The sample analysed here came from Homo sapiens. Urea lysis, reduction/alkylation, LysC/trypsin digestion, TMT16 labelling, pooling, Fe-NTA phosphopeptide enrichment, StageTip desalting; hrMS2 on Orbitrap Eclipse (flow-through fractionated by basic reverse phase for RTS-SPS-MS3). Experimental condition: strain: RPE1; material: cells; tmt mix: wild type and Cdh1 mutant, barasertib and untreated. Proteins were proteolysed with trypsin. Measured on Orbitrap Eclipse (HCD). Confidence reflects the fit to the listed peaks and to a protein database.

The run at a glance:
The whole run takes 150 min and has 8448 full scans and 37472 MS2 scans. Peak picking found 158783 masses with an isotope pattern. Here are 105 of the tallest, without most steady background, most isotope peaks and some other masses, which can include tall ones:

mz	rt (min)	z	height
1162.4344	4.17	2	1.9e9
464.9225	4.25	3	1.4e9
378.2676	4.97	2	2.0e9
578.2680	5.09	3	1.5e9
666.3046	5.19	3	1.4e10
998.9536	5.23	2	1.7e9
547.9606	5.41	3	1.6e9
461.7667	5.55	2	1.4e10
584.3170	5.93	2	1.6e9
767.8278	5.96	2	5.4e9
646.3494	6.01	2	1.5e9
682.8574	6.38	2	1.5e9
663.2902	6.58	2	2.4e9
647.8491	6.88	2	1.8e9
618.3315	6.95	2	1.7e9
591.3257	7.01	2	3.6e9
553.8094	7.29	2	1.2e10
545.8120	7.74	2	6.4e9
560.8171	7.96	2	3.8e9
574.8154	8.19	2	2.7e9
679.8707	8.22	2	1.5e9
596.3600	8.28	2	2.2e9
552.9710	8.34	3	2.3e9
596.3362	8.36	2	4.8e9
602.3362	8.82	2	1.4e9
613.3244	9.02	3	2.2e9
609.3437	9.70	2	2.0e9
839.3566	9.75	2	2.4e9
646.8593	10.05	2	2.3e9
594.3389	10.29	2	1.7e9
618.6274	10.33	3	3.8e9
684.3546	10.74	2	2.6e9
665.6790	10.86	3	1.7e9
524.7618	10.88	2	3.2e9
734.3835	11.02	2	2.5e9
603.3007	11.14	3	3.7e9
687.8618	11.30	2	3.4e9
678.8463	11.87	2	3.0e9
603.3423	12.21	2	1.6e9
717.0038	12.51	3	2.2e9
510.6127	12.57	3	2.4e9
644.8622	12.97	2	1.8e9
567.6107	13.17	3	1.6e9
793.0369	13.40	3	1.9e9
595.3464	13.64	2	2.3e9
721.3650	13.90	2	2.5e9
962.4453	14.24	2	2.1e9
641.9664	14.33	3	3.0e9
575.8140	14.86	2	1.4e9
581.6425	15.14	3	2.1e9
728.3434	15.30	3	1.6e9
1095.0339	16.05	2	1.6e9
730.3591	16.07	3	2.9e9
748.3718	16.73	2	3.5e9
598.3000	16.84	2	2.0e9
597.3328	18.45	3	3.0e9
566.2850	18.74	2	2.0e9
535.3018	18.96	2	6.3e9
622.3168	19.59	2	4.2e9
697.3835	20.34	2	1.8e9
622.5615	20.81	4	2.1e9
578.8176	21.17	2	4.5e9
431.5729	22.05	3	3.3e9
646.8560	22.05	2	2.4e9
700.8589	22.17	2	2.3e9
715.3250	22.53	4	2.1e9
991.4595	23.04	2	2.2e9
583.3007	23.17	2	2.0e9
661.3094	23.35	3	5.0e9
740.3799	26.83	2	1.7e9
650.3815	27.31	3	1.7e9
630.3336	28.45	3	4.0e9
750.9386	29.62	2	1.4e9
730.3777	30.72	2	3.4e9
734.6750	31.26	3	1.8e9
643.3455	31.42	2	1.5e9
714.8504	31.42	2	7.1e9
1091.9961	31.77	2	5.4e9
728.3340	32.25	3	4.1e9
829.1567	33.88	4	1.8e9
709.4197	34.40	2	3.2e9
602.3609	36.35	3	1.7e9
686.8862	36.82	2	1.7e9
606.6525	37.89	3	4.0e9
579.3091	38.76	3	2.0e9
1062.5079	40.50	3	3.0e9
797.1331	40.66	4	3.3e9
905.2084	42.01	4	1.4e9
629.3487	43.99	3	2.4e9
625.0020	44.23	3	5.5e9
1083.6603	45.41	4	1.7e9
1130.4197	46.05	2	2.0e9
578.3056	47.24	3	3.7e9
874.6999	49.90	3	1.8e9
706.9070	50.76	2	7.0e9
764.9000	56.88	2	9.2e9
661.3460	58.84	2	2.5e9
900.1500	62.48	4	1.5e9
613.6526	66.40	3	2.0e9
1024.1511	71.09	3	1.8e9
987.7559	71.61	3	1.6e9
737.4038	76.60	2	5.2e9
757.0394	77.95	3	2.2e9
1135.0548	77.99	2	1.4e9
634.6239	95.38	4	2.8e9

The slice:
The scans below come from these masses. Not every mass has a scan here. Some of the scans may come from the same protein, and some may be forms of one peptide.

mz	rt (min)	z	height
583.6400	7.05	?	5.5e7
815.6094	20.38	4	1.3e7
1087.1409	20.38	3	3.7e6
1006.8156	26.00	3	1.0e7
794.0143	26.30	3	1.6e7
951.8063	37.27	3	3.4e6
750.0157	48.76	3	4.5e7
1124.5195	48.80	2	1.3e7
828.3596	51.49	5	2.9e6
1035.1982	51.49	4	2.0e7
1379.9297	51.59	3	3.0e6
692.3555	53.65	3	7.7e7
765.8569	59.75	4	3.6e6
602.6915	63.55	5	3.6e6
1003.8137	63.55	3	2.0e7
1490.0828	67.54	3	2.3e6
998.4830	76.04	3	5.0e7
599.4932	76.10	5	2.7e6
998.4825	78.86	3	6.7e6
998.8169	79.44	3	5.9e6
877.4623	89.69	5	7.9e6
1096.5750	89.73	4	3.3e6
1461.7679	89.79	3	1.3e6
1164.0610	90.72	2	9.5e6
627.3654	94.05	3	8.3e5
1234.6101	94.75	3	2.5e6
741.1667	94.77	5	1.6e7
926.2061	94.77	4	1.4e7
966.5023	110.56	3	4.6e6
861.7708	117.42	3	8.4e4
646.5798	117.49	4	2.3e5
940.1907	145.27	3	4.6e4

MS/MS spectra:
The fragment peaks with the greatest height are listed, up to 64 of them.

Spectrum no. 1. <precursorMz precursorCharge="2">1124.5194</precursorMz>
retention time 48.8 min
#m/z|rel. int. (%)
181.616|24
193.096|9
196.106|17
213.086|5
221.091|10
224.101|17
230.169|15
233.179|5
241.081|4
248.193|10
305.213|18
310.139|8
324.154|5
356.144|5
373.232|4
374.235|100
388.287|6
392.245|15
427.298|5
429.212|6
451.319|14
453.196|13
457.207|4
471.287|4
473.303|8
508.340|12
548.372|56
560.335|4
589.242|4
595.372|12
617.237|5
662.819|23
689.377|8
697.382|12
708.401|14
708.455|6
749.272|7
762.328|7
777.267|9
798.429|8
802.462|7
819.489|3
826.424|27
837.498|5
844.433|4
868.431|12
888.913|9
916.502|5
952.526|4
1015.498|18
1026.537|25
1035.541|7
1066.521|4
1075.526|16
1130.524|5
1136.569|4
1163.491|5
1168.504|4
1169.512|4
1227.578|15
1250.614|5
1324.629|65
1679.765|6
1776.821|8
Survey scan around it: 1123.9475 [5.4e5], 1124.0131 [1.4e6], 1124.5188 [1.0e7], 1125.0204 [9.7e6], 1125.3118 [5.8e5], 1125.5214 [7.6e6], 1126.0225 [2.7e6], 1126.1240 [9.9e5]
Possible peptides:
- (tmtpro)-S(ph)PPEEPPDFC(cam)C(cam)PK(tmtpro) (99%)
From: NF-kappa-B essential modulator (IKBKG, Q9Y6K9)
Fragment assignments: 1324.629 [y(8)], 548.372 [y(2)], 826.424 [b(5)-H3PO4], 662.819 [y(8)^2], 1015.498 [y(5)], 305.213 [tag ion], 1075.526 [precursor-H3PO4^2], 1227.578 [y(7)], 708.401 [y(3)], 451.319 [y(1)], 453.196 [internal PPEE], 868.431 [y(4)], 697.382 [b(4)-H3PO4], 888.913 [y(12)^2], 777.267 [internal PPDFC(cam)C(cam)], 310.139 [internal PPD], 1776.821 [y(12)], 1679.765 [y(11)], 356.144 [internal PEE], 617.237 [internal PPDFC(cam)], 324.154 [internal PPE], 1130.524 [y(6)], 471.287 [b(2)-H3PO4], 457.207 [internal PPDF]

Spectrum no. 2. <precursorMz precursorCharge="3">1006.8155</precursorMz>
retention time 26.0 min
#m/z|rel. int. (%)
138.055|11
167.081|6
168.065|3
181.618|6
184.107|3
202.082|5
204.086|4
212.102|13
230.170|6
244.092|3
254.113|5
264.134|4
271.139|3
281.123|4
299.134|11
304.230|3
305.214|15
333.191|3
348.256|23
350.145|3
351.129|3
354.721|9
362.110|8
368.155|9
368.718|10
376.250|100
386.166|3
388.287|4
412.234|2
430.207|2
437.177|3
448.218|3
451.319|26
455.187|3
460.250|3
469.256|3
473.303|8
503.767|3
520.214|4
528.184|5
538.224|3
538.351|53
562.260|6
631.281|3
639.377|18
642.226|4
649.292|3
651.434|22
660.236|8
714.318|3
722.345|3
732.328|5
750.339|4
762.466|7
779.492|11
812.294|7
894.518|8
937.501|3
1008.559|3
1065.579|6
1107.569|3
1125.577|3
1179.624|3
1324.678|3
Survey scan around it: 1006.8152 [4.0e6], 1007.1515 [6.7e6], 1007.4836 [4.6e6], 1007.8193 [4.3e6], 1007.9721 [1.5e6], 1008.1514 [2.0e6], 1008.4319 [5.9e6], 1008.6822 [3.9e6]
Possible peptides:
- (tmtpro)-APPS(ph)PSNSTPNSSSGSNGNDQLSK(tmtpro) (95%)
From: RNA-binding motif, single-stranded-interacting protein 2 (RBMS2, Q15434)
Fragment assignments: 376.250 [b(1)], 538.351 [y(2)], 451.319 [y(1)], 348.256 [a(1)], 651.434 [y(3)], 639.377 [b(4)-H3PO4], 305.214 [tag ion], 212.102 [internal PN], 779.492 [y(4)], 299.134 [internal PSN], 362.110 [internal PPS(ph)], 894.518 [y(5)], 660.236 [internal PPS(ph)PSN], 473.303 [b(2)], 762.466 [y(4)-NH3], 1065.579 [y(7)], 202.082 [internal SN], 281.123 [internal PSN-H2O], 1179.624 [y(8)], 1008.559 [y(6)], 184.107 [internal PN-CO], 937.501 [b(7)-H3PO4], 1125.577 [b(9)-H3PO4], 386.166 [internal PSNS], 244.092 [internal DQ]

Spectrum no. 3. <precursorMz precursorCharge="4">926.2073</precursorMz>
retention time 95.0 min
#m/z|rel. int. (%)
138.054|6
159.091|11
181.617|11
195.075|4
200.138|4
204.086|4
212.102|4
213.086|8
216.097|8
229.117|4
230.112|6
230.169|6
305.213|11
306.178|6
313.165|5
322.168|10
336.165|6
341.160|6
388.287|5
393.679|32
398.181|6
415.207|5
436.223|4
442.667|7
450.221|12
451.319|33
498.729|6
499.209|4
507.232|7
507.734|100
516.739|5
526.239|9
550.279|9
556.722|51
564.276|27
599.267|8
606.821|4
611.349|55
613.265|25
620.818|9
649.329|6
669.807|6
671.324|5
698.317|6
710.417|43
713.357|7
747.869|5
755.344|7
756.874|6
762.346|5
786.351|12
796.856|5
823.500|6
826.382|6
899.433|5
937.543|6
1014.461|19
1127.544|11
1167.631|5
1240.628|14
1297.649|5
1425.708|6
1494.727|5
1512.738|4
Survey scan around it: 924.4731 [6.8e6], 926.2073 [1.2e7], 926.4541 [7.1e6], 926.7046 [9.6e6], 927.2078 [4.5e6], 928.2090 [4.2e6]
Possible peptides:
- (tmtpro)-S(ph)C(cam)HDLDLLGQSPGWGQTQAVETNIVC(cam)K(tmtpro) (99%)
From: SH3 domain-binding protein 4 (SH3BP4, Q9P0V3)
Fragment assignments: 507.734 [b(6)-H3PO4^2], 611.349 [y(2)], 556.722 [b(6)^2], 710.417 [y(3)], 451.319 [y(1)], 393.679 [b(4)-H3PO4^2], 564.276 [b(7)-H3PO4^2], 613.265 [b(7)^2], 1014.461 [b(6)-H3PO4], 1240.628 [b(8)-H3PO4], 786.351 [b(4)-H3PO4], 450.221 [b(5)-H3PO4^2], 1127.544 [b(7)-H3PO4], 159.091 [imm W], 305.213 [tag ion], 620.818 [b(8)-H3PO4^2], 526.239 [internal PGWGQ], 216.097 [internal QS], 713.357 [b(10)-H3PO4^2], 442.667 [b(4)^2], 1425.708 [b(10)-H3PO4], 649.329 [b(9)-H3PO4^2], 823.500 [y(4)], 230.112 [internal QT], 698.317 [b(9)^2], 306.178 [y(2)^2], 756.874 [b(11)-H3PO4^2], 669.807 [b(8)^2], 336.165 [b(3)-H3PO4^2], 398.181 [internal PGWG], 937.543 [y(5)], 341.160 [internal PGW], 1297.649 [b(9)-H3PO4], 671.324 [b(3)-H3PO4], 899.433 [b(5)-H3PO4], 762.346 [b(10)^2], 1167.631 [y(7)], 796.856 [b(11)-H2O^2], 499.209 [b(5)^2], 1512.738 [b(11)-H3PO4], 212.102 [internal QT-H2O], 229.117 [internal DL]

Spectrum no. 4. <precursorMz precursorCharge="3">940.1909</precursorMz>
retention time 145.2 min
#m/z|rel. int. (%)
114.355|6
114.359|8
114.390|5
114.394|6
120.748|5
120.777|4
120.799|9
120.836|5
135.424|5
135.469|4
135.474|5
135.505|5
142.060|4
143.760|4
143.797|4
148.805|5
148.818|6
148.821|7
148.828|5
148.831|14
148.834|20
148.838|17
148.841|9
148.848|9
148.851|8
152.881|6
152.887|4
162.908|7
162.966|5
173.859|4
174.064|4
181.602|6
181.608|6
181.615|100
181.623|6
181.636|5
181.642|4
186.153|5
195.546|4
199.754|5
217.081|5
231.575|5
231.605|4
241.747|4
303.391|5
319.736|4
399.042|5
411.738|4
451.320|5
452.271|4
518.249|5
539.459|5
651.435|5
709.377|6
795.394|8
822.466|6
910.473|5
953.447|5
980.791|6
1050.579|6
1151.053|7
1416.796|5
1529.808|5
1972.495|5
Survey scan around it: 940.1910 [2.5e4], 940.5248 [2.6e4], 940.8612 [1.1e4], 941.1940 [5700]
Possible peptides: no peptide assigned

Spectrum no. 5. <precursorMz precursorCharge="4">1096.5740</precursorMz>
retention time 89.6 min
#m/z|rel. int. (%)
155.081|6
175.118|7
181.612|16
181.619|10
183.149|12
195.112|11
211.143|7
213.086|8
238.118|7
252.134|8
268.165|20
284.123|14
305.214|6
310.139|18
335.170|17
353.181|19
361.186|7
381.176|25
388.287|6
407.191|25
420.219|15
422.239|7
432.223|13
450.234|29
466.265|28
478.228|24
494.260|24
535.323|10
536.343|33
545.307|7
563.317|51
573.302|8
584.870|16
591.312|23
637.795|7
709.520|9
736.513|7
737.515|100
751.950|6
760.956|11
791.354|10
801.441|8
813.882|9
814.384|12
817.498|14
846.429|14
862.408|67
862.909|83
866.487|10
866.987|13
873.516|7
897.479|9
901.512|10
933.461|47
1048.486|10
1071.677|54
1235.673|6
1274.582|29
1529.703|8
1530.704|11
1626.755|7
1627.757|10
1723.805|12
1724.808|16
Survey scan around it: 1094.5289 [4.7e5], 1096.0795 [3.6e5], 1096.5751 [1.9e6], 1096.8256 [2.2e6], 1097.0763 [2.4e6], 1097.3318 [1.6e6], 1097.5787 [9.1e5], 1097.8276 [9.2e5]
Possible peptides:
- (tmtpro)-K(tmtpro)PPGT(ph)PPPSALPLGAPPPDALPPGPTPEDSPSLETGSR (90%)
From: Golgi reassembly-stacking protein 1 (GORASP1, Q9BQQ3)
Fragment assignments: 737.515 [b(1)], 862.909 [y(17)^2+i], 862.408 [y(17)^2], 1071.677 [b(5)-H3PO4], 563.317 [internal PPPSAL], 933.461 [y(9)], 536.343 [b(5)-H3PO4^2], 1274.582 [y(12)], 450.234 [internal PPPSA], 466.265 [internal PPSAL], 381.176 [internal PPDA], 407.191 [internal PPPD], 478.228 [internal PPPDA], 494.260 [internal PPDAL], 591.312 [internal PPPDAL], 268.165 [internal PLG], 353.181 [internal PPSA], 310.139 [internal PPD], 1724.808 [y(17)+i], 584.870 [b(6)-H3PO4^2], 420.219 [y(4)], 817.498 [b(11)-H3PO4^2], 846.429 [y(8)], 284.123 [internal PDA], 866.987 [b(11)^2+i], 183.149 [internal LP-CO], 1723.805 [y(17)], 814.384 [y(16)^2+i], 195.112 [internal PP], 1530.704 [y(15)+i], 760.956 [b(10)-H3PO4^2], 866.487 [b(11)^2], 1048.486 [y(10)], 1627.757 [y(16)+i], 709.520 [a(1)], 813.882 [y(16)^2], 213.086 [internal PD], 252.134 [internal PPG], 1529.703 [y(15)], 1626.755 [y(16)], 637.795 [y(12)^2], 211.143 [internal LP], 175.118 [y(1)], 155.081 [internal PG], 305.214 [tag ion]

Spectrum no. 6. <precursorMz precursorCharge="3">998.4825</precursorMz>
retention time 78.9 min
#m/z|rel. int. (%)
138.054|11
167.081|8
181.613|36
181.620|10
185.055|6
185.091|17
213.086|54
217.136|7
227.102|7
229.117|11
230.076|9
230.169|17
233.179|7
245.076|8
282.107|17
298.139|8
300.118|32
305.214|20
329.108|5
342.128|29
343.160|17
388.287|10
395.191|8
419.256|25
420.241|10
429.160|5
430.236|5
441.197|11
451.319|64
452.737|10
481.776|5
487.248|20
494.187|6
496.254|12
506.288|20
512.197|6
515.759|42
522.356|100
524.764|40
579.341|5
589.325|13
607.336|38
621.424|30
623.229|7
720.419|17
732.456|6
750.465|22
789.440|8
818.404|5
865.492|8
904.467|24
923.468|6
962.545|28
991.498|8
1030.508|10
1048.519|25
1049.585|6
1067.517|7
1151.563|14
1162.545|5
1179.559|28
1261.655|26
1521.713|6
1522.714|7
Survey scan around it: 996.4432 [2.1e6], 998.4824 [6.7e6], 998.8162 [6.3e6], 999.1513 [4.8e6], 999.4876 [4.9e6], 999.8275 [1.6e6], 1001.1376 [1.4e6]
Possible peptides:
- (tmtpro)-NSTLS(ph)DSGMIDNLPDSPDEVAK(tmtpro) (95%)
From: SH3 domain-binding protein 4 (SH3BP4, Q9P0V3)
Fragment assignments: 522.356 [y(2)], 451.319 [y(1)], 213.086 [internal PD], 607.336 [b(3)], 300.118 [internal PDS], 621.424 [y(3)], 342.128 [internal PDE], 1179.559 [b(9)-H3PO4], 962.545 [y(6)], 1261.655 [y(9)], 1048.519 [b(8)-H3PO4], 419.256 [b(1)], 904.467 [b(6)-H3PO4], 750.465 [y(4)], 506.288 [b(2)], 305.214 [tag ion], 720.419 [b(4)], 282.107 [internal PDS-H2O], 185.091 [internal SP], 343.160 [internal IDN], 589.325 [b(3)-H2O], 441.197 [internal PDEV], 229.117 [internal ID], 230.076 [internal DN], 991.498 [b(7)-H3PO4], 865.492 [y(5)], 167.081 [internal SP-H2O], 245.076 [internal DE], 789.440 [b(5)-H3PO4], 1522.714 [b(12)-H3PO4+i], 732.456 [y(4)-H2O], 512.197 [internal PDSPD], 1521.713 [b(12)-H3PO4], 1049.585 [y(7)], 579.341 [a(3)], 429.160 [internal SPDE], 481.776 [y(6)^2]

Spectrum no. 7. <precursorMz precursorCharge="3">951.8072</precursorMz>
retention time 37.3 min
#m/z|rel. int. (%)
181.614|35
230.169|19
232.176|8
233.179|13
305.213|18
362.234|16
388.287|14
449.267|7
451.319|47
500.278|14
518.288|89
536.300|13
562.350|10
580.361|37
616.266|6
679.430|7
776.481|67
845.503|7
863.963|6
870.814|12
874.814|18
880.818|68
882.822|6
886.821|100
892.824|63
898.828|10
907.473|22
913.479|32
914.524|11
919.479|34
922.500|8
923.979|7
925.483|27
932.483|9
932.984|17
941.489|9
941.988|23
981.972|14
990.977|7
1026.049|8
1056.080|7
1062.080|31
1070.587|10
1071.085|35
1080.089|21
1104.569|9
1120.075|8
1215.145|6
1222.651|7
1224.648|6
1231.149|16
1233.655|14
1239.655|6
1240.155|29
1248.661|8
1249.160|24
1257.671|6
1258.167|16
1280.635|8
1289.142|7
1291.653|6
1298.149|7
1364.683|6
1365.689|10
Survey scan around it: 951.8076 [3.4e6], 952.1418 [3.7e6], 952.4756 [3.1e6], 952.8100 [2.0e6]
Possible peptides:
- (tmtpro)-GSS(ph)PSIRPIQGSQGSSS(ph)PVEK(tmtpro) (40%)
- (tmtpro)-GSS(ph)PSIRPIQGS(ph)QGSSSPVEK(tmtpro) (10%)
- (tmtpro)-GSS(ph)PS(ph)IRPIQGSQGSSSPVEK(tmtpro) (10%)
- (tmtpro)-GSSPSIRPIQGSQGSS(ph)S(ph)PVEK(tmtpro) (5%)
From: Ubiquitin carboxyl-terminal hydrolase BAP1 (BAP1, Q92560), if the peptide is right
Fragment assignments (best match): 518.288 [b(3)-H3PO4], 776.481 [y(4)], 451.319 [y(1)], 580.361 [y(2)], 305.213 [tag ion], 362.234 [b(1)], 562.350 [y(2)-H2O], 1070.587 [y(18)-H3PO4^2], 449.267 [b(2)], 679.430 [y(3)], 845.503 [y(5)-H3PO4], 616.266 [b(3)]

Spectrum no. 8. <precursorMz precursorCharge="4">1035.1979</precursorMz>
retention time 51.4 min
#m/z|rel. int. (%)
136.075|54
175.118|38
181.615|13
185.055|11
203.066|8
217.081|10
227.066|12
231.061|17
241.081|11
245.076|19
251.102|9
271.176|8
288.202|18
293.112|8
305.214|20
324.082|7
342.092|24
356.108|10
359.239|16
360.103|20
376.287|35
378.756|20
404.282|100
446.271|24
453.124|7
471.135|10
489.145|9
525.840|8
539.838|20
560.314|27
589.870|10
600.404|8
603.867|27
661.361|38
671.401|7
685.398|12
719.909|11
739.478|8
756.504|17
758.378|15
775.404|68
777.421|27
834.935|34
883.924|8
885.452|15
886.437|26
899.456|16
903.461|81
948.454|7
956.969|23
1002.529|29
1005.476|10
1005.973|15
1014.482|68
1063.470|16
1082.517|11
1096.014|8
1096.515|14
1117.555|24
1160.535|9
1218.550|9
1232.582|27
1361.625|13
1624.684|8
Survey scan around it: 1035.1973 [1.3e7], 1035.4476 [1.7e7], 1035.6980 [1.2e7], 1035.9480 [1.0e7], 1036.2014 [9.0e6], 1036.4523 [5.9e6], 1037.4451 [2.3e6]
Possible peptides:
- (tmtpro)-VPVRPPQQYS(ph)DDEDDYEDDEEDDVQNTNSALR (99%)
From: Ubiquitin carboxyl-terminal hydrolase BAP1 (BAP1, Q92560)
Fragment assignments: 404.282 [b(1)], 903.461 [y(8)], 1014.482 [b(15)-H3PO4^2], 775.404 [y(7)], 136.075 [imm Y], 661.361 [y(6)], 175.118 [y(1)], 376.287 [a(1)], 834.935 [b(12)-H3PO4^2], 1002.529 [y(9)], 777.421 [b(11)-H3PO4^2], 560.314 [y(5)], 603.867 [b(8)^2], 1232.582 [y(11)], 886.437 [y(8)-NH3], 342.092 [internal DDE-H2O], 446.271 [y(4)], 1117.555 [y(10)], 956.969 [b(14)-H3PO4^2], 539.838 [b(7)^2], 378.756 [b(4)^2], 305.214 [tag ion], 360.103 [internal DDE], 245.076 [internal DE], 288.202 [y(2)], 756.504 [b(4)], 231.061 [internal DD], 359.239 [y(3)], 899.456 [b(13)-H3PO4^2], 1063.470 [b(15)^2], 885.452 [y(8)-H2O], 758.378 [y(7)-NH3], 1096.515 [b(16)-H3PO4^2+i], 1361.625 [y(12)], 227.066 [internal DE-H2O], 685.398 [b(9)^2], 719.909 [b(10)-H3PO4^2], 217.081 [internal DE-CO], 489.145 [internal EDDE], 1160.535 [b(17)-H3PO4^2], 600.404 [b(3)], 739.478 [b(4)-NH3], 293.112 [internal YE], 1096.014 [b(16)-H3PO4^2], 271.176 [y(2)-NH3], 883.924 [b(12)^2], 203.066 [internal DD-CO]

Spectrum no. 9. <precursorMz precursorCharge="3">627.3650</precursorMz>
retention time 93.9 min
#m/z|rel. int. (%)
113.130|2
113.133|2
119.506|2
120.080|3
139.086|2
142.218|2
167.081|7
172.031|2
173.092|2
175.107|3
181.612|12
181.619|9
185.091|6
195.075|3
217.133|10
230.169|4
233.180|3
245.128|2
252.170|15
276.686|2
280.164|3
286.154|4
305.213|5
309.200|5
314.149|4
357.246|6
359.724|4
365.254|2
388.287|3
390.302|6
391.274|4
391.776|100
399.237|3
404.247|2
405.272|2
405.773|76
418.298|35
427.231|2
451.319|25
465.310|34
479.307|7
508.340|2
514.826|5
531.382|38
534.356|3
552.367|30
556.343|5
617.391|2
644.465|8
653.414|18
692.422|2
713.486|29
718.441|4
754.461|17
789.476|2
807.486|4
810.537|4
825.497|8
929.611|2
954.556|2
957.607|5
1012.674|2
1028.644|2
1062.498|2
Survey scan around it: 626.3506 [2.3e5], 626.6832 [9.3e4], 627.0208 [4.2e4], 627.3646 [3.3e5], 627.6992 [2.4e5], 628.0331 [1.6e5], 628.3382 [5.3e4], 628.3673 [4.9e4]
Possible peptides:
- (tmtpro)-IILS(ph)PFATTTK(tmtpro) (99%)
From: SH3 domain-binding protein 4 (SH3BP4, Q9P0V3)
Fragment assignments: 531.382 [b(2)], 418.298 [b(1)], 552.367 [y(2)], 713.486 [b(4)-H3PO4], 451.319 [y(1)], 653.414 [y(3)], 754.461 [y(4)], 644.465 [b(3)], 825.497 [y(5)], 390.302 [a(1)], 305.213 [tag ion], 957.607 [b(6)-H3PO4], 807.486 [y(5)-H2O], 810.537 [b(5)-H3PO4], 120.080 [imm F], 534.356 [y(2)-H2O], 276.686 [y(2)^2], 954.556 [y(6)-H2O], 404.247 [y(5)-H2O^2], 1028.644 [b(7)-H3PO4]

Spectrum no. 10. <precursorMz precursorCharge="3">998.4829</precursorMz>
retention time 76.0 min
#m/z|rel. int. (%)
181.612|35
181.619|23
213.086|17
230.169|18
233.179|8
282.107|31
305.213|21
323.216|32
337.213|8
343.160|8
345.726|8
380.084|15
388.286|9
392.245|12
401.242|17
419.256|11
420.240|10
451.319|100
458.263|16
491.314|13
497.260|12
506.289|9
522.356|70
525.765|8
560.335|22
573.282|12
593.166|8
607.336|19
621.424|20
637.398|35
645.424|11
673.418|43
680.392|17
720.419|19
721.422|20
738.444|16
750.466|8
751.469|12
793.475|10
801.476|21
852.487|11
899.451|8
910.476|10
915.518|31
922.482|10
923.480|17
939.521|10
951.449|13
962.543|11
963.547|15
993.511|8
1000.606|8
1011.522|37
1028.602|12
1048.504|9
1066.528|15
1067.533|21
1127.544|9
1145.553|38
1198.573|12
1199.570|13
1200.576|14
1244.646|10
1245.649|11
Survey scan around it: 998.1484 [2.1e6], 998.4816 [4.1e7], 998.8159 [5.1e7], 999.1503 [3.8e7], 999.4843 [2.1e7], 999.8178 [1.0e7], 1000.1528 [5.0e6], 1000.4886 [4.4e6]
Same precursor as scan 6, but 3 min earlier. A modification may sit on another residue here, which would move the fragments between the two sites. The peaks in common include that scan's b(2), b(3), b(4), y(1), y(2), y(3), y(4) and y(6).
Possible peptides:
- (tmtpro)-NSTLSDSGMIDNLPDS(ph)PDEVAK(tmtpro) (90%)
- (tmtpro)-NSTLSDS(ph)GMIDNLPDSPDEVAK(tmtpro) (5%)
From: SH3 domain-binding protein 4 (SH3BP4, Q9P0V3)
Fragment assignments (best match): 451.319 [y(1)], 522.356 [y(2)], 305.213 [tag ion], 621.424 [y(3)], 607.336 [b(3)], 720.419 [b(4)], 380.084 [internal PDS(ph)], 1066.528 [b(8)], 419.256 [b(1)], 962.543 [y(6)], 922.482 [b(6)], 506.289 [b(2)], 750.466 [y(4)], 343.160 [internal IDN]

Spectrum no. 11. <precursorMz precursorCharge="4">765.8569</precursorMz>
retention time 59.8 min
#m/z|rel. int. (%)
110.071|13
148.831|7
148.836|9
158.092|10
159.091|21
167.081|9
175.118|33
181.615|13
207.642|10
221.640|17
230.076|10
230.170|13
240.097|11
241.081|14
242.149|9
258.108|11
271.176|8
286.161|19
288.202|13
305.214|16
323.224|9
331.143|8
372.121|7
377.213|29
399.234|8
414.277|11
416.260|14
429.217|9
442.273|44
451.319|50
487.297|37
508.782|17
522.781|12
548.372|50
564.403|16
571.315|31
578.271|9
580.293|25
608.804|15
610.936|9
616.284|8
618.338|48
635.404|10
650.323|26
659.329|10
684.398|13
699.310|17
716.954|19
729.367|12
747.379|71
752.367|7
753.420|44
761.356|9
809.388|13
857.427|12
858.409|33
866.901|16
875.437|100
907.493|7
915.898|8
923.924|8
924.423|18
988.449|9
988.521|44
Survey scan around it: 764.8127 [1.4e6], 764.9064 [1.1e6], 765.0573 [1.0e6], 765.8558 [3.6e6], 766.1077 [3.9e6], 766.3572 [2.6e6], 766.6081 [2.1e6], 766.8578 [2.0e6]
Possible peptides:
- (tmtpro)-HEIS(ph)PGHDGTWNDNQLQEMAQLR (99%)
From: Autophagy-related protein 16-1 (ATG16L1, Q676U5)
Fragment assignments: 875.437 [y(7)], 747.379 [y(6)], 618.338 [y(5)], 442.273 [b(1)], 988.521 [y(8)], 753.420 [b(4)-H3PO4], 487.297 [y(4)], 858.409 [y(7)-NH3], 175.118 [y(1)], 571.315 [b(2)], 377.213 [b(4)-H3PO4^2], 580.293 [b(8)-H3PO4^2], 159.091 [imm W], 286.161 [b(2)^2], 699.310 [b(10)-H2O^2], 221.640 [b(1)^2], 866.901 [b(13)-H3PO4^2], 305.214 [tag ion], 608.804 [b(9)-H3PO4^2], 416.260 [y(3)], 288.202 [y(2)], 110.071 [imm H], 684.398 [b(3)], 809.388 [b(12)-H3PO4^2], 857.427 [y(7)-H2O], 729.367 [y(6)-H2O], 522.781 [b(7)-H3PO4^2], 240.097 [internal QE-H2O], 258.108 [internal QE], 414.277 [a(1)], 230.076 [internal ND], 659.329 [b(10)-H3PO4^2], 158.092 [y(1)-NH3], 429.217 [y(7)-H2O^2], 242.149 [internal QL], 761.356 [precursor-H2O^4], 271.176 [y(2)-NH3], 923.924 [b(14)-H3PO4^2], 331.143 [internal MAQ], 399.234 [y(3)-NH3], 752.367 [b(11)-H3PO4^2], 907.493 [b(6)-H3PO4]

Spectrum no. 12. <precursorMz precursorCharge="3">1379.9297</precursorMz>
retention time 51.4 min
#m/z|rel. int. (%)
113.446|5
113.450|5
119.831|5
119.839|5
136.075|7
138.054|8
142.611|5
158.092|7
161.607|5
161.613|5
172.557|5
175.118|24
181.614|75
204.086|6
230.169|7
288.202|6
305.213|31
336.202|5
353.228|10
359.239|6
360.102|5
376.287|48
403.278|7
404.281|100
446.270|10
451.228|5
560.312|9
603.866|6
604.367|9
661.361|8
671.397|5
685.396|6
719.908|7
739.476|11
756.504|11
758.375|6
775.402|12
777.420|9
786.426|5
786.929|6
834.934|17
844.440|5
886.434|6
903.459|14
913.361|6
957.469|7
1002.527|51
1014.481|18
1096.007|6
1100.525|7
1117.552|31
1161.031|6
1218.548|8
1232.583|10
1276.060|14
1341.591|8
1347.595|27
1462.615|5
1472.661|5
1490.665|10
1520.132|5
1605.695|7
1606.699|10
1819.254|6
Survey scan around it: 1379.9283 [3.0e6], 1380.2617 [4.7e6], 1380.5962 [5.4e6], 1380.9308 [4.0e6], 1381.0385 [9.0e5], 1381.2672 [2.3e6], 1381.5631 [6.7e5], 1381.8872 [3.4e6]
The same neutral mass as scan 8, in a different charge state and at about the same time. The peaks in common include scan 8's y(4), y(5), y(6), y(7), y(8), y(9), y(10) and y(11).
Possible peptides:
- (tmtpro)-VPVRPPQQYS(ph)DDEDDYEDDEEDDVQNTNSALR (99%)
From: Ubiquitin carboxyl-terminal hydrolase BAP1 (BAP1, Q92560)
Fragment assignments: 404.281 [b(1)], 1002.527 [y(9)], 376.287 [a(1)], 1117.552 [y(10)], 305.213 [tag ion], 175.118 [y(1)], 1014.481 [b(15)-H3PO4^2], 834.934 [b(12)-H3PO4^2], 903.459 [y(8)], 775.402 [y(7)], 756.504 [b(4)], 739.476 [b(4)-NH3], 1490.665 [y(13)], 1232.583 [y(11)], 1606.699 [y(14)+i], 446.270 [y(4)], 353.228 [internal PVR], 777.420 [b(11)-H3PO4^2], 560.312 [y(5)], 661.361 [y(6)], 1605.695 [y(14)], 136.075 [imm Y], 158.092 [y(1)-NH3], 1100.525 [y(10)-NH3], 719.908 [b(10)-H3PO4^2], 288.202 [y(2)], 685.396 [b(9)^2], 359.239 [y(3)], 886.434 [y(8)-NH3], 603.866 [b(8)^2], 758.375 [y(7)-NH3], 1096.007 [b(16)-H3PO4^2], 451.228 [internal PPQQ], 1472.661 [y(13)-H2O], 360.102 [internal DDE]

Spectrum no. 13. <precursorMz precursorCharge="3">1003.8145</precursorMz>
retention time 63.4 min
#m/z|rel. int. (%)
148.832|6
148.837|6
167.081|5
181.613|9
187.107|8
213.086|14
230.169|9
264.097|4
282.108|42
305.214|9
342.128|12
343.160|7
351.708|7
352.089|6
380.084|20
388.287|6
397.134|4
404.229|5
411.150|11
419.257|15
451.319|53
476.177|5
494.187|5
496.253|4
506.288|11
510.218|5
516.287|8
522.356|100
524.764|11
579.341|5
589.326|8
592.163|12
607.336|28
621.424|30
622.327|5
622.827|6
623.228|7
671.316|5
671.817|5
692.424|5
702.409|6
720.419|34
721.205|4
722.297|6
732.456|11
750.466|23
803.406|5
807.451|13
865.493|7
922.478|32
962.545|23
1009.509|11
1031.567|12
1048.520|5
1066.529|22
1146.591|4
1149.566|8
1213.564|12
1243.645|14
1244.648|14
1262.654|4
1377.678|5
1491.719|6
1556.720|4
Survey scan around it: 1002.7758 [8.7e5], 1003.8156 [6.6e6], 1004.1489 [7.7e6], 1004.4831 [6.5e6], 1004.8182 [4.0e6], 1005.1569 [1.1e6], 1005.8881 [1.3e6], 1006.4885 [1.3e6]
Relative to scan 10, the neutral mass is about 15.99 Da heavier. Shared peaks include that scan's b(4), b(6), b(8), y(1), y(2), y(3), y(4) and y(6).
Possible peptides:
- (tmtpro)-NSTLSDSGM(ox)IDNLPDS(ph)PDEVAK(tmtpro) (99%)
From: SH3 domain-binding protein 4 (SH3BP4, Q9P0V3)
Fragment assignments: 522.356 [y(2)], 451.319 [y(1)], 720.419 [b(4)], 922.478 [b(6)], 621.424 [y(3)], 607.336 [b(3)], 962.545 [y(6)], 750.466 [y(4)], 1066.529 [b(8)], 380.084 [internal PDS(ph)], 419.257 [b(1)], 1244.648 [y(9)-H3PO4+i], 213.086 [internal PD], 1243.645 [y(9)-H3PO4], 807.451 [b(5)], 592.163 [internal PDS(ph)PD], 1031.567 [y(7)-H3PO4], 342.128 [internal PDE], 1213.564 [b(9)], 1009.509 [b(7)], 506.288 [b(2)], 732.456 [y(4)-H2O], 305.214 [tag ion], 589.326 [b(3)-H2O], 1149.566 [b(9)-CH4SO], 516.287 [y(7)-H3PO4^2], 865.493 [y(5)], 343.160 [internal IDN], 622.827 [y(9)-H3PO4^2+i], 1491.719 [b(12)-CH4SO], 702.409 [b(4)-H2O], 1377.678 [b(11)-CH4SO], 692.424 [a(4)], 579.341 [a(3)], 671.817 [y(9)^2+i], 622.327 [y(9)-H3PO4^2], 1048.520 [b(8)-H2O], 671.316 [y(9)^2], 721.205 [internal PDS(ph)PDE], 1262.654 [b(10)-CH4SO], 1146.591 [y(8)-H3PO4]

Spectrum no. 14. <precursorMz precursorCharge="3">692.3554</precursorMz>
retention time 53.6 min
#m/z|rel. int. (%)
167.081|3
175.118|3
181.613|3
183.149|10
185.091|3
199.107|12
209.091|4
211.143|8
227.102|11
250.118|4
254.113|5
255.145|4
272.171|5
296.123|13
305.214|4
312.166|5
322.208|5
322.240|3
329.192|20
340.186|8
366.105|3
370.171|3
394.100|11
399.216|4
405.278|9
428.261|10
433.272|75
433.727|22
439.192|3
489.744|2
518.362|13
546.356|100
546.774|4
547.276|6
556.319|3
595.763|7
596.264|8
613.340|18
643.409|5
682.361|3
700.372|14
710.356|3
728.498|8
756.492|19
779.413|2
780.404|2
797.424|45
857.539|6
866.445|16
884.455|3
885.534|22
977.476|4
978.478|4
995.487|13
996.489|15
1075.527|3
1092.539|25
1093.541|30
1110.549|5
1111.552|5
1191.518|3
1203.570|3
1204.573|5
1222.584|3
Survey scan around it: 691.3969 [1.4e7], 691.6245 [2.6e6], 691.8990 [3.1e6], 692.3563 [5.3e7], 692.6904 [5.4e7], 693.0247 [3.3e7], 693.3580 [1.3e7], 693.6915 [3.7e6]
Possible peptides:
- (tmtpro)-QC(cam)SRQEVLAHYSHR (35%)
From: LIX1-like protein (LIX1L, Q8IVB5), if the peptide is right
Fragment assignments: 433.272 [b(1)], 1093.541 [b(6)], 405.278 [a(1)], 547.276 [b(6)^2], 1111.552 [y(9)], 399.216 [y(3)], 305.214 [tag ion], 1222.584 [y(10)-NH3], 175.118 [y(1)], 1075.527 [b(6)-H2O]

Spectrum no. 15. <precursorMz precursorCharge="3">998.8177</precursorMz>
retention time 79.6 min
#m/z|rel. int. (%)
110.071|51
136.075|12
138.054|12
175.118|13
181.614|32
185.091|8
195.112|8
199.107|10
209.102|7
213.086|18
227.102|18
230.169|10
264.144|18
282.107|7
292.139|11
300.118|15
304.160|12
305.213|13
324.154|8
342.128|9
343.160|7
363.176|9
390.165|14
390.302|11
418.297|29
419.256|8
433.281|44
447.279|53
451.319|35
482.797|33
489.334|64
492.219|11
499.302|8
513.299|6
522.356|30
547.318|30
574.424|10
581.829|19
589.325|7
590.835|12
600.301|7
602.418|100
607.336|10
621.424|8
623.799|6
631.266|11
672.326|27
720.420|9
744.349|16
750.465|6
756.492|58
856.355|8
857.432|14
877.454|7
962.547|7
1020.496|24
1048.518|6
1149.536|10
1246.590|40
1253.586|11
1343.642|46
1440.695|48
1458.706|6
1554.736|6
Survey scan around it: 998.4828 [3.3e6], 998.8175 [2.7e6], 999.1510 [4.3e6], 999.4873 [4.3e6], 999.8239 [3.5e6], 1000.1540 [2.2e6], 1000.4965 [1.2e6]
Possible peptides:
- (tmtpro)-NSTLS(ph)DSGMIDNLPDSPDEVAK(tmtpro) selected as M+1 (65%)
- (tmtpro)-NSTLSDS(ph)GMIDNLPDSPDEVAK(tmtpro) selected as M+1 (15%)
- (tmtpro)-NSTLSDSGMIDNLPDS(ph)PDEVAK(tmtpro) selected as M+1 (10%)
From: SH3 domain-binding protein 4 (SH3BP4, Q9P0V3)
Fragment assignments (best match): 451.319 [y(1)], 522.356 [y(2)], 305.213 [tag ion], 607.336 [b(3)], 720.420 [b(4)], 621.424 [y(3)], 419.256 [b(1)], 589.325 [b(3)-H2O], 962.547 [y(6)], 750.465 [y(4)], 1048.518 [b(8)-H3PO4]

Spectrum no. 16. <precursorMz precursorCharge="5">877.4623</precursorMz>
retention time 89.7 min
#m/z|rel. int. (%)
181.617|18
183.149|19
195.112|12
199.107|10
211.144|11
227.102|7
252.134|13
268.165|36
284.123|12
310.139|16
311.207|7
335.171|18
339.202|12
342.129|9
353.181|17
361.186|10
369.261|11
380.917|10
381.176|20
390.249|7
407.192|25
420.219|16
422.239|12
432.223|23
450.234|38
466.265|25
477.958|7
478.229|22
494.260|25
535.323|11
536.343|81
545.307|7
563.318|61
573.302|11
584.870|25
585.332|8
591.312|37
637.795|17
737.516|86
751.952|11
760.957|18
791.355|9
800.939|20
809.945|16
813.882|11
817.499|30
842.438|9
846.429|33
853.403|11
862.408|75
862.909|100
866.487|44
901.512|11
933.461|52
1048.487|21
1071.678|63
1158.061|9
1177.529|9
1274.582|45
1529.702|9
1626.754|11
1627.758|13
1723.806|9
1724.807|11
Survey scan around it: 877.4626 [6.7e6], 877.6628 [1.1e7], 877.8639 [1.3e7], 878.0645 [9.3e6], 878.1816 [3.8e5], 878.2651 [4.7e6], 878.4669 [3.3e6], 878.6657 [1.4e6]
The same neutral mass as scan 5, at another charge and at about the same time. Shared peaks include scan 5's y(10), y(12), y(12)^2, y(15), y(16), y(16)^2, y(17) and y(17)^2.
Possible peptides:
- (tmtpro)-K(tmtpro)PPGT(ph)PPPSALPLGAPPPDALPPGPTPEDSPSLETGSR (90%)
From: Golgi reassembly-stacking protein 1 (GORASP1, Q9BQQ3)
Fragment assignments: 862.909 [y(17)^2+i], 737.516 [b(1)], 536.343 [b(5)-H3PO4^2], 862.408 [y(17)^2], 1071.678 [b(5)-H3PO4], 563.318 [internal PPPSAL], 933.461 [y(9)], 1274.582 [y(12)], 866.487 [b(11)^2], 450.234 [internal PPPSA], 591.312 [internal PPPDAL], 268.165 [internal PLG], 846.429 [y(8)], 817.499 [b(11)-H3PO4^2], 584.870 [b(6)-H3PO4^2], 494.260 [internal PPDAL], 466.265 [internal PPSAL], 407.192 [internal PPPD], 478.229 [internal PPPDA], 1048.487 [y(10)], 800.939 [b(10)-H2O^2], 381.176 [internal PPDA], 183.149 [internal LP-CO], 760.957 [b(10)-H3PO4^2], 637.795 [y(12)^2], 353.181 [internal PPSA], 420.219 [y(4)], 809.945 [b(10)^2], 310.139 [internal PPD], 252.134 [internal PPG], 1627.758 [y(16)+i], 284.123 [internal PDA], 195.112 [internal PP], 339.202 [internal PLGA], 211.144 [internal LP], 853.403 [y(17)-H2O^2], 369.261 [b(1)^2], 1626.754 [y(16)], 1724.807 [y(17)+i], 813.882 [y(16)^2], 199.107 [internal PT], 342.129 [internal PED], 1723.806 [y(17)], 1177.529 [y(11)], 1529.702 [y(15)], 585.332 [b(5)^2], 227.102 [internal PE]

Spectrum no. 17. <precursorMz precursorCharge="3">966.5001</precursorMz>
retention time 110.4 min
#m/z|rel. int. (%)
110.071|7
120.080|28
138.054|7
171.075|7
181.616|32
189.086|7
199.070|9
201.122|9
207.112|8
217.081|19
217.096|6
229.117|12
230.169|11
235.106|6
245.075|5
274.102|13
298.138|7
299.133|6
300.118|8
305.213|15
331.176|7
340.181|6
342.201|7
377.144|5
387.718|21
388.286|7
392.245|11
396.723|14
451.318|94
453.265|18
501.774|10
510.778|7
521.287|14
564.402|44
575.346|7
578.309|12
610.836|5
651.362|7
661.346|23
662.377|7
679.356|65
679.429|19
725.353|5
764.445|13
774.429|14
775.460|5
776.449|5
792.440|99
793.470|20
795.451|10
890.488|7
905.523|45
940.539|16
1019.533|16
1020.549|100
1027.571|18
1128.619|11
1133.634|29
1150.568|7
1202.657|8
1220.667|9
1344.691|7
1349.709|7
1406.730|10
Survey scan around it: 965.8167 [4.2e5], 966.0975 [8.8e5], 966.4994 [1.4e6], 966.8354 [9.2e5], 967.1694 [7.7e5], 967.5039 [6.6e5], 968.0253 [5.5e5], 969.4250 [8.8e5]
Possible peptides:
- (tmtpro)-SEGTLIDLSEGFSETSFNDIK(tmtpro) (99%)
From: SH3 domain-binding protein 4 (SH3BP4, Q9P0V3)
Fragment assignments: 1020.549 [b(7)], 792.440 [b(5)], 451.318 [y(1)], 679.356 [b(4)], 905.523 [b(6)], 564.402 [y(2)], 1133.634 [b(8)], 120.080 [imm F], 661.346 [b(4)-H2O], 793.470 [y(4)], 679.429 [y(3)], 217.081 [internal SE], 1027.571 [y(6)], 940.539 [y(5)], 305.213 [tag ion], 521.287 [b(2)], 774.429 [b(5)-H2O], 274.102 [internal SEG], 764.445 [a(5)], 229.117 [internal ID], 578.309 [b(3)], 1128.619 [y(7)], 392.245 [b(1)], 1406.730 [b(11)], 1220.667 [b(9)], 201.122 [internal LS], 199.070 [internal SE-H2O], 207.112 [internal FS-CO], 1202.657 [b(9)-H2O], 651.362 [a(4)], 342.201 [internal LID], 171.075 [internal TS-H2O], 1349.709 [b(10)], 1344.691 [y(9)], 189.086 [internal TS], 235.106 [internal FS], 217.096 [internal FS-H2O], 775.460 [y(4)-H2O], 377.144 [internal FND], 776.449 [y(4)-NH3]

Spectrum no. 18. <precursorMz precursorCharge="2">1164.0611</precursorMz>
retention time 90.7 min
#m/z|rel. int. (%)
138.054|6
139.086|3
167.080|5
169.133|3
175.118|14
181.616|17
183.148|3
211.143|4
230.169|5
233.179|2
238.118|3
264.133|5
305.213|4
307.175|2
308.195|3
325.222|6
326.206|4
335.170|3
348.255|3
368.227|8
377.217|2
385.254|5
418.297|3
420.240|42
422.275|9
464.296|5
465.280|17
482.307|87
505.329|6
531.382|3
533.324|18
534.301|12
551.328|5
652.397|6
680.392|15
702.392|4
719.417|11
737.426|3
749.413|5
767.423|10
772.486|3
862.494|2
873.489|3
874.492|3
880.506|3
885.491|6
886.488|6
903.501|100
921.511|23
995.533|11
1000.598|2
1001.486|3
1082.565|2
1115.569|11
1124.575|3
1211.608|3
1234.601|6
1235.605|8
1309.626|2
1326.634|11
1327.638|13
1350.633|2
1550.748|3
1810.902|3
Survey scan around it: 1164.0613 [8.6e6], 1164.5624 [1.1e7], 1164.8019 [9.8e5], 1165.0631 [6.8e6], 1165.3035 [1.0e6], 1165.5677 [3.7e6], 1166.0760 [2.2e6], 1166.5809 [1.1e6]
Possible peptides:
- (tmtpro)-DLFSLDSEDPSPAS(ph)PPLR (80%)
- (tmtpro)-DLFSLDSEDPS(ph)PASPPLR (15%)
From: PAXIP1-associated glutamate-rich protein 1 (PAGR1, Q9BTK6)
Fragment assignments (best match): 903.501 [y(9)-H3PO4], 482.307 [y(4)], 420.240 [b(1)], 533.324 [b(2)], 465.280 [y(4)-NH3], 680.392 [b(3)], 175.118 [y(1)], 1327.638 [b(9)+i], 719.417 [y(7)-H3PO4], 1326.634 [b(9)], 995.533 [b(6)], 767.423 [b(4)], 1235.605 [y(12)-H3PO4+i], 368.227 [y(3)-NH3], 505.329 [a(2)], 1234.601 [y(12)-H3PO4], 652.397 [a(3)], 464.296 [y(4)-H2O], 749.413 [b(4)-H2O], 551.328 [y(5)-H3PO4], 385.254 [y(3)], 305.213 [tag ion], 211.143 [internal PL], 1001.486 [y(9)], 880.506 [b(5)], 308.195 [internal PPL], 183.148 [internal PL-CO], 1211.608 [b(8)], 1082.565 [b(7)], 862.494 [b(5)-H2O]

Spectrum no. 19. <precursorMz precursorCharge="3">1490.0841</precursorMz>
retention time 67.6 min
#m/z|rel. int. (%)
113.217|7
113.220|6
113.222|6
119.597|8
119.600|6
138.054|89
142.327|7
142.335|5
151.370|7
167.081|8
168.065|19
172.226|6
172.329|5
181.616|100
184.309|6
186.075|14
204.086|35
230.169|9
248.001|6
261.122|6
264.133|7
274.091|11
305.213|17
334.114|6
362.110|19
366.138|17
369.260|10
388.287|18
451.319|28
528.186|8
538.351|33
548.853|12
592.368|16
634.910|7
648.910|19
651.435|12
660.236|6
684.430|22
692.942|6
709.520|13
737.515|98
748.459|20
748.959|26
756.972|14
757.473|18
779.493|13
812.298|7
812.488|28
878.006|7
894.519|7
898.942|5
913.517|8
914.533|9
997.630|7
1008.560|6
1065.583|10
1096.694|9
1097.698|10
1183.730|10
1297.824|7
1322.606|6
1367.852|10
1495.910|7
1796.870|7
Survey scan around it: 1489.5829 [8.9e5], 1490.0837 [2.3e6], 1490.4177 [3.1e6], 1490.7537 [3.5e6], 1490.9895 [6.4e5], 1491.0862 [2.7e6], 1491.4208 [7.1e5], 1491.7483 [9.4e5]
Possible peptides:
- (tmtpro)-K(tmtpro)PYVSLAQQMAPPS(ph)PSNSTPNSSSGSNGNDQLSK(tmtpro) (30%)
- (tmtpro)-K(tmtpro)PYVSLAQQMAPPSPSNST(ph)PNSSSGSNGNDQLSK(tmtpro) (15%)
- (tmtpro)-K(tmtpro)PYVSLAQQMAPPSPSNSTPNSS(ph)SGSNGNDQLSK(tmtpro) (10%)
- (tmtpro)-K(tmtpro)PYVSLAQQMAPPSPSNS(ph)TPNSSSGSNGNDQLSK(tmtpro) (10%)
From: RNA-binding motif, single-stranded-interacting protein 2 (RBMS2, Q15434), if the peptide is right
Fragment assignments (best match): 737.515 [b(1)], 538.351 [y(2)], 451.319 [y(1)], 812.488 [b(9)^2], 748.959 [b(8)^2+i], 684.430 [b(7)^2], 748.459 [b(8)^2], 362.110 [internal PPS(ph)], 648.910 [b(6)^2], 305.213 [tag ion], 592.368 [b(5)^2], 779.493 [y(4)], 709.520 [a(1)], 651.435 [y(3)], 548.853 [b(4)^2], 1367.852 [b(7)], 1183.730 [b(5)], 1097.698 [b(4)+i], 369.260 [b(1)^2], 1065.583 [y(7)], 1096.694 [b(4)], 913.517 [b(11)^2], 894.519 [y(5)], 878.006 [b(10)^2], 997.630 [b(3)], 1495.910 [b(8)], 660.236 [internal PPS(ph)PSN], 1008.560 [y(6)], 261.122 [internal PY]

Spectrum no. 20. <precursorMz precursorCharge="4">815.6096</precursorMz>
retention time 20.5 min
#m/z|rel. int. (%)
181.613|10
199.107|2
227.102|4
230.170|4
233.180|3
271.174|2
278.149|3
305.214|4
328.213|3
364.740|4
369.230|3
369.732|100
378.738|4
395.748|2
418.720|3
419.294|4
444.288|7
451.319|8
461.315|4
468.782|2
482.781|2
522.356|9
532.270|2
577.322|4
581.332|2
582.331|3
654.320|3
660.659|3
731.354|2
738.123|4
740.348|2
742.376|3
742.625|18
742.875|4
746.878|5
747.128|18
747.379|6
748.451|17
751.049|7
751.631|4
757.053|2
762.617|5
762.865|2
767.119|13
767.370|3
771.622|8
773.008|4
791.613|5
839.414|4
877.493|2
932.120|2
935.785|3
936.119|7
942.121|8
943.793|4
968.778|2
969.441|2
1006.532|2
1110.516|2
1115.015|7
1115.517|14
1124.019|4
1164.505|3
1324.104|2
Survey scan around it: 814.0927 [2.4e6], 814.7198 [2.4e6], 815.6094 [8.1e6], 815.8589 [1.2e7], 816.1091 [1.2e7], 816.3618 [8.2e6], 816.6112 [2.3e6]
Possible peptides:
- (tmtpro)-RPPT(ph)PEAQS(ph)EEERS(ph)DEEPEAK(tmtpro) (98%)
From: PAXIP1-associated glutamate-rich protein 1 (PAGR1, Q9BTK6)
Fragment assignments: 369.732 [b(4)-H3PO4^2], 748.451 [y(4)], 522.356 [y(2)], 451.319 [y(1)], 461.315 [b(1)], 305.214 [tag ion], 582.331 [b(8)-H3PO4^2], 418.720 [b(4)^2], 328.213 [b(3)^2], 877.493 [y(5)], 482.781 [b(6)-H3PO4^2], 271.174 [b(2)-NH3^2], 1006.532 [y(6)]

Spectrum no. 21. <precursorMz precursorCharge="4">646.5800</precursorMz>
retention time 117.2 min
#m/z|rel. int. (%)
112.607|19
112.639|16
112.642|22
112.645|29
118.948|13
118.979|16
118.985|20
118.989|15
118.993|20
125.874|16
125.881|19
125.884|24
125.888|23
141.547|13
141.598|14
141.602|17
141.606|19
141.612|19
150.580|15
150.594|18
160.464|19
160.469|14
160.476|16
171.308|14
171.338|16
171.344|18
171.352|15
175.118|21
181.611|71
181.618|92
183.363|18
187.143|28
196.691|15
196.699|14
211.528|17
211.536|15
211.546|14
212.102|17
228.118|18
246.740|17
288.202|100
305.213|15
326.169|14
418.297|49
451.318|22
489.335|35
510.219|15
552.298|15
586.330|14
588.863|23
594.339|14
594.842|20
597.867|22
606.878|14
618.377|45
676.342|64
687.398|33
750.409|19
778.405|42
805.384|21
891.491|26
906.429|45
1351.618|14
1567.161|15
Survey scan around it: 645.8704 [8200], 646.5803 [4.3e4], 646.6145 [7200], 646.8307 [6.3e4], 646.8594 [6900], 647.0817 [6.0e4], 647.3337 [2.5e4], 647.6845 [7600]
Possible peptides:
- (tmtpro)-IAEC(cam)LQTISDLETEC(cam)LDLR (99%)
From: Autophagy-related protein 16-1 (ATG16L1, Q676U5)
Fragment assignments: 288.202 [y(2)], 676.342 [y(5)], 418.297 [b(1)], 618.377 [b(3)], 906.429 [y(7)], 778.405 [b(4)], 489.335 [b(2)], 891.491 [b(5)], 805.384 [y(6)], 175.118 [y(1)], 750.409 [a(4)], 305.213 [tag ion]

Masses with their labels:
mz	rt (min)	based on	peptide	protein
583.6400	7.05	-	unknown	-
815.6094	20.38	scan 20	(tmtpro)-RPPT(ph)PEAQS(ph)EEERS(ph)DEEPEAK(tmtpro)	PAGR1
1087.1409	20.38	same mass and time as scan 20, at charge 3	(tmtpro)-RPPT(ph)PEAQS(ph)EEERS(ph)DEEPEAK(tmtpro)	PAGR1
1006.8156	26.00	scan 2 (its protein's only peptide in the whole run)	(tmtpro)-APPS(ph)PSNSTPNSSSGSNGNDQLSK(tmtpro)	RBMS2 (rests on one peptide)
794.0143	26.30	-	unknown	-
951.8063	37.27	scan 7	(tmtpro)-GSS(ph)PSIRPIQGSQGSSS(ph)PVEK(tmtpro) (only a guess)	BAP1, if the peptide is right
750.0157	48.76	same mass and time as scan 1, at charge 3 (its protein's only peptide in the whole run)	(tmtpro)-S(ph)PPEEPPDFC(cam)C(cam)PK(tmtpro)	IKBKG (rests on one peptide)
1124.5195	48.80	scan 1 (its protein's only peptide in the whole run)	(tmtpro)-S(ph)PPEEPPDFC(cam)C(cam)PK(tmtpro)	IKBKG (rests on one peptide)
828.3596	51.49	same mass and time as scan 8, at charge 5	(tmtpro)-VPVRPPQQYS(ph)DDEDDYEDDEEDDVQNTNSALR	BAP1
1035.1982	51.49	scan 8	(tmtpro)-VPVRPPQQYS(ph)DDEDDYEDDEEDDVQNTNSALR	BAP1
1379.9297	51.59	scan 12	(tmtpro)-VPVRPPQQYS(ph)DDEDDYEDDEEDDVQNTNSALR	BAP1
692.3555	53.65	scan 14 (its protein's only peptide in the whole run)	(tmtpro)-QC(cam)SRQEVLAHYSHR (only a guess)	LIX1L, if the peptide is right (rests on one peptide)
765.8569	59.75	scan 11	(tmtpro)-HEIS(ph)PGHDGTWNDNQLQEMAQLR	ATG16L1
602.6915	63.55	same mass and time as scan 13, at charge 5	(tmtpro)-NSTLSDSGM(ox)IDNLPDS(ph)PDEVAK(tmtpro)	SH3BP4
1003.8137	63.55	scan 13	(tmtpro)-NSTLSDSGM(ox)IDNLPDS(ph)PDEVAK(tmtpro)	SH3BP4
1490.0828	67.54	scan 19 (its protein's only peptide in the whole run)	(tmtpro)-K(tmtpro)PYVSLAQQMAPPS(ph)PSNSTPNSSSGSNGNDQLSK(tmtpro) (only a guess)	RBMS2, if the peptide is right (rests on one peptide)
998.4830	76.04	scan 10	(tmtpro)-NSTLSDSGMIDNLPDS(ph)PDEVAK(tmtpro) (site uncertain)	SH3BP4
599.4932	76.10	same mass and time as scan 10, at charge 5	(tmtpro)-NSTLSDSGMIDNLPDS(ph)PDEVAK(tmtpro) (site uncertain)	SH3BP4
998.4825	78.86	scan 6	(tmtpro)-NSTLS(ph)DSGMIDNLPDSPDEVAK(tmtpro)	SH3BP4
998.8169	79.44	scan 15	(tmtpro)-NSTLS(ph)DSGMIDNLPDSPDEVAK(tmtpro) selected as M+1 (site uncertain)	SH3BP4
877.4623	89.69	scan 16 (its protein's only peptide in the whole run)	(tmtpro)-K(tmtpro)PPGT(ph)PPPSALPLGAPPPDALPPGPTPEDSPSLETGSR	GORASP1 (rests on one peptide)
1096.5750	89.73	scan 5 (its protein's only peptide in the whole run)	(tmtpro)-K(tmtpro)PPGT(ph)PPPSALPLGAPPPDALPPGPTPEDSPSLETGSR	GORASP1 (rests on one peptide)
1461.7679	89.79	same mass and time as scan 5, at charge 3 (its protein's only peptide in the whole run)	(tmtpro)-K(tmtpro)PPGT(ph)PPPSALPLGAPPPDALPPGPTPEDSPSLETGSR	GORASP1 (rests on one peptide)
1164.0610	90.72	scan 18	(tmtpro)-DLFSLDSEDPSPAS(ph)PPLR (site uncertain)	PAGR1
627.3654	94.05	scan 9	(tmtpro)-IILS(ph)PFATTTK(tmtpro)	SH3BP4
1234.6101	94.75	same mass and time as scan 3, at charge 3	(tmtpro)-S(ph)C(cam)HDLDLLGQSPGWGQTQAVETNIVC(cam)K(tmtpro)	SH3BP4
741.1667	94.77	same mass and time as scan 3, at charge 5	(tmtpro)-S(ph)C(cam)HDLDLLGQSPGWGQTQAVETNIVC(cam)K(tmtpro)	SH3BP4
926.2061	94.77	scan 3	(tmtpro)-S(ph)C(cam)HDLDLLGQSPGWGQTQAVETNIVC(cam)K(tmtpro)	SH3BP4
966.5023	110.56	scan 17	(tmtpro)-SEGTLIDLSEGFSETSFNDIK(tmtpro)	SH3BP4
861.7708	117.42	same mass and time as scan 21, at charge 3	(tmtpro)-IAEC(cam)LQTISDLETEC(cam)LDLR	ATG16L1
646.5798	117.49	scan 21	(tmtpro)-IAEC(cam)LQTISDLETEC(cam)LDLR	ATG16L1
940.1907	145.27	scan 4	unknown	-

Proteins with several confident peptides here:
- Scans 3, 6, 9, 10, 13, 15 and 17: 4 peptides of SH3 domain-binding protein 4 (SH3BP4, Q9P0V3). These scans cover residues 19-39, 116-137, 296-322 and 634-644 of its 963 residues.
- Scans 11 and 21: 2 peptides of Autophagy-related protein 16-1 (ATG16L1, Q676U5). These scans cover residues 67-89 and 131-149 of its 607 residues.
- Scans 18 and 20: 2 peptides of PAXIP1-associated glutamate-rich protein 1 (PAGR1, Q9BTK6). These scans cover residues 135-155 and 224-241 of its 254 residues.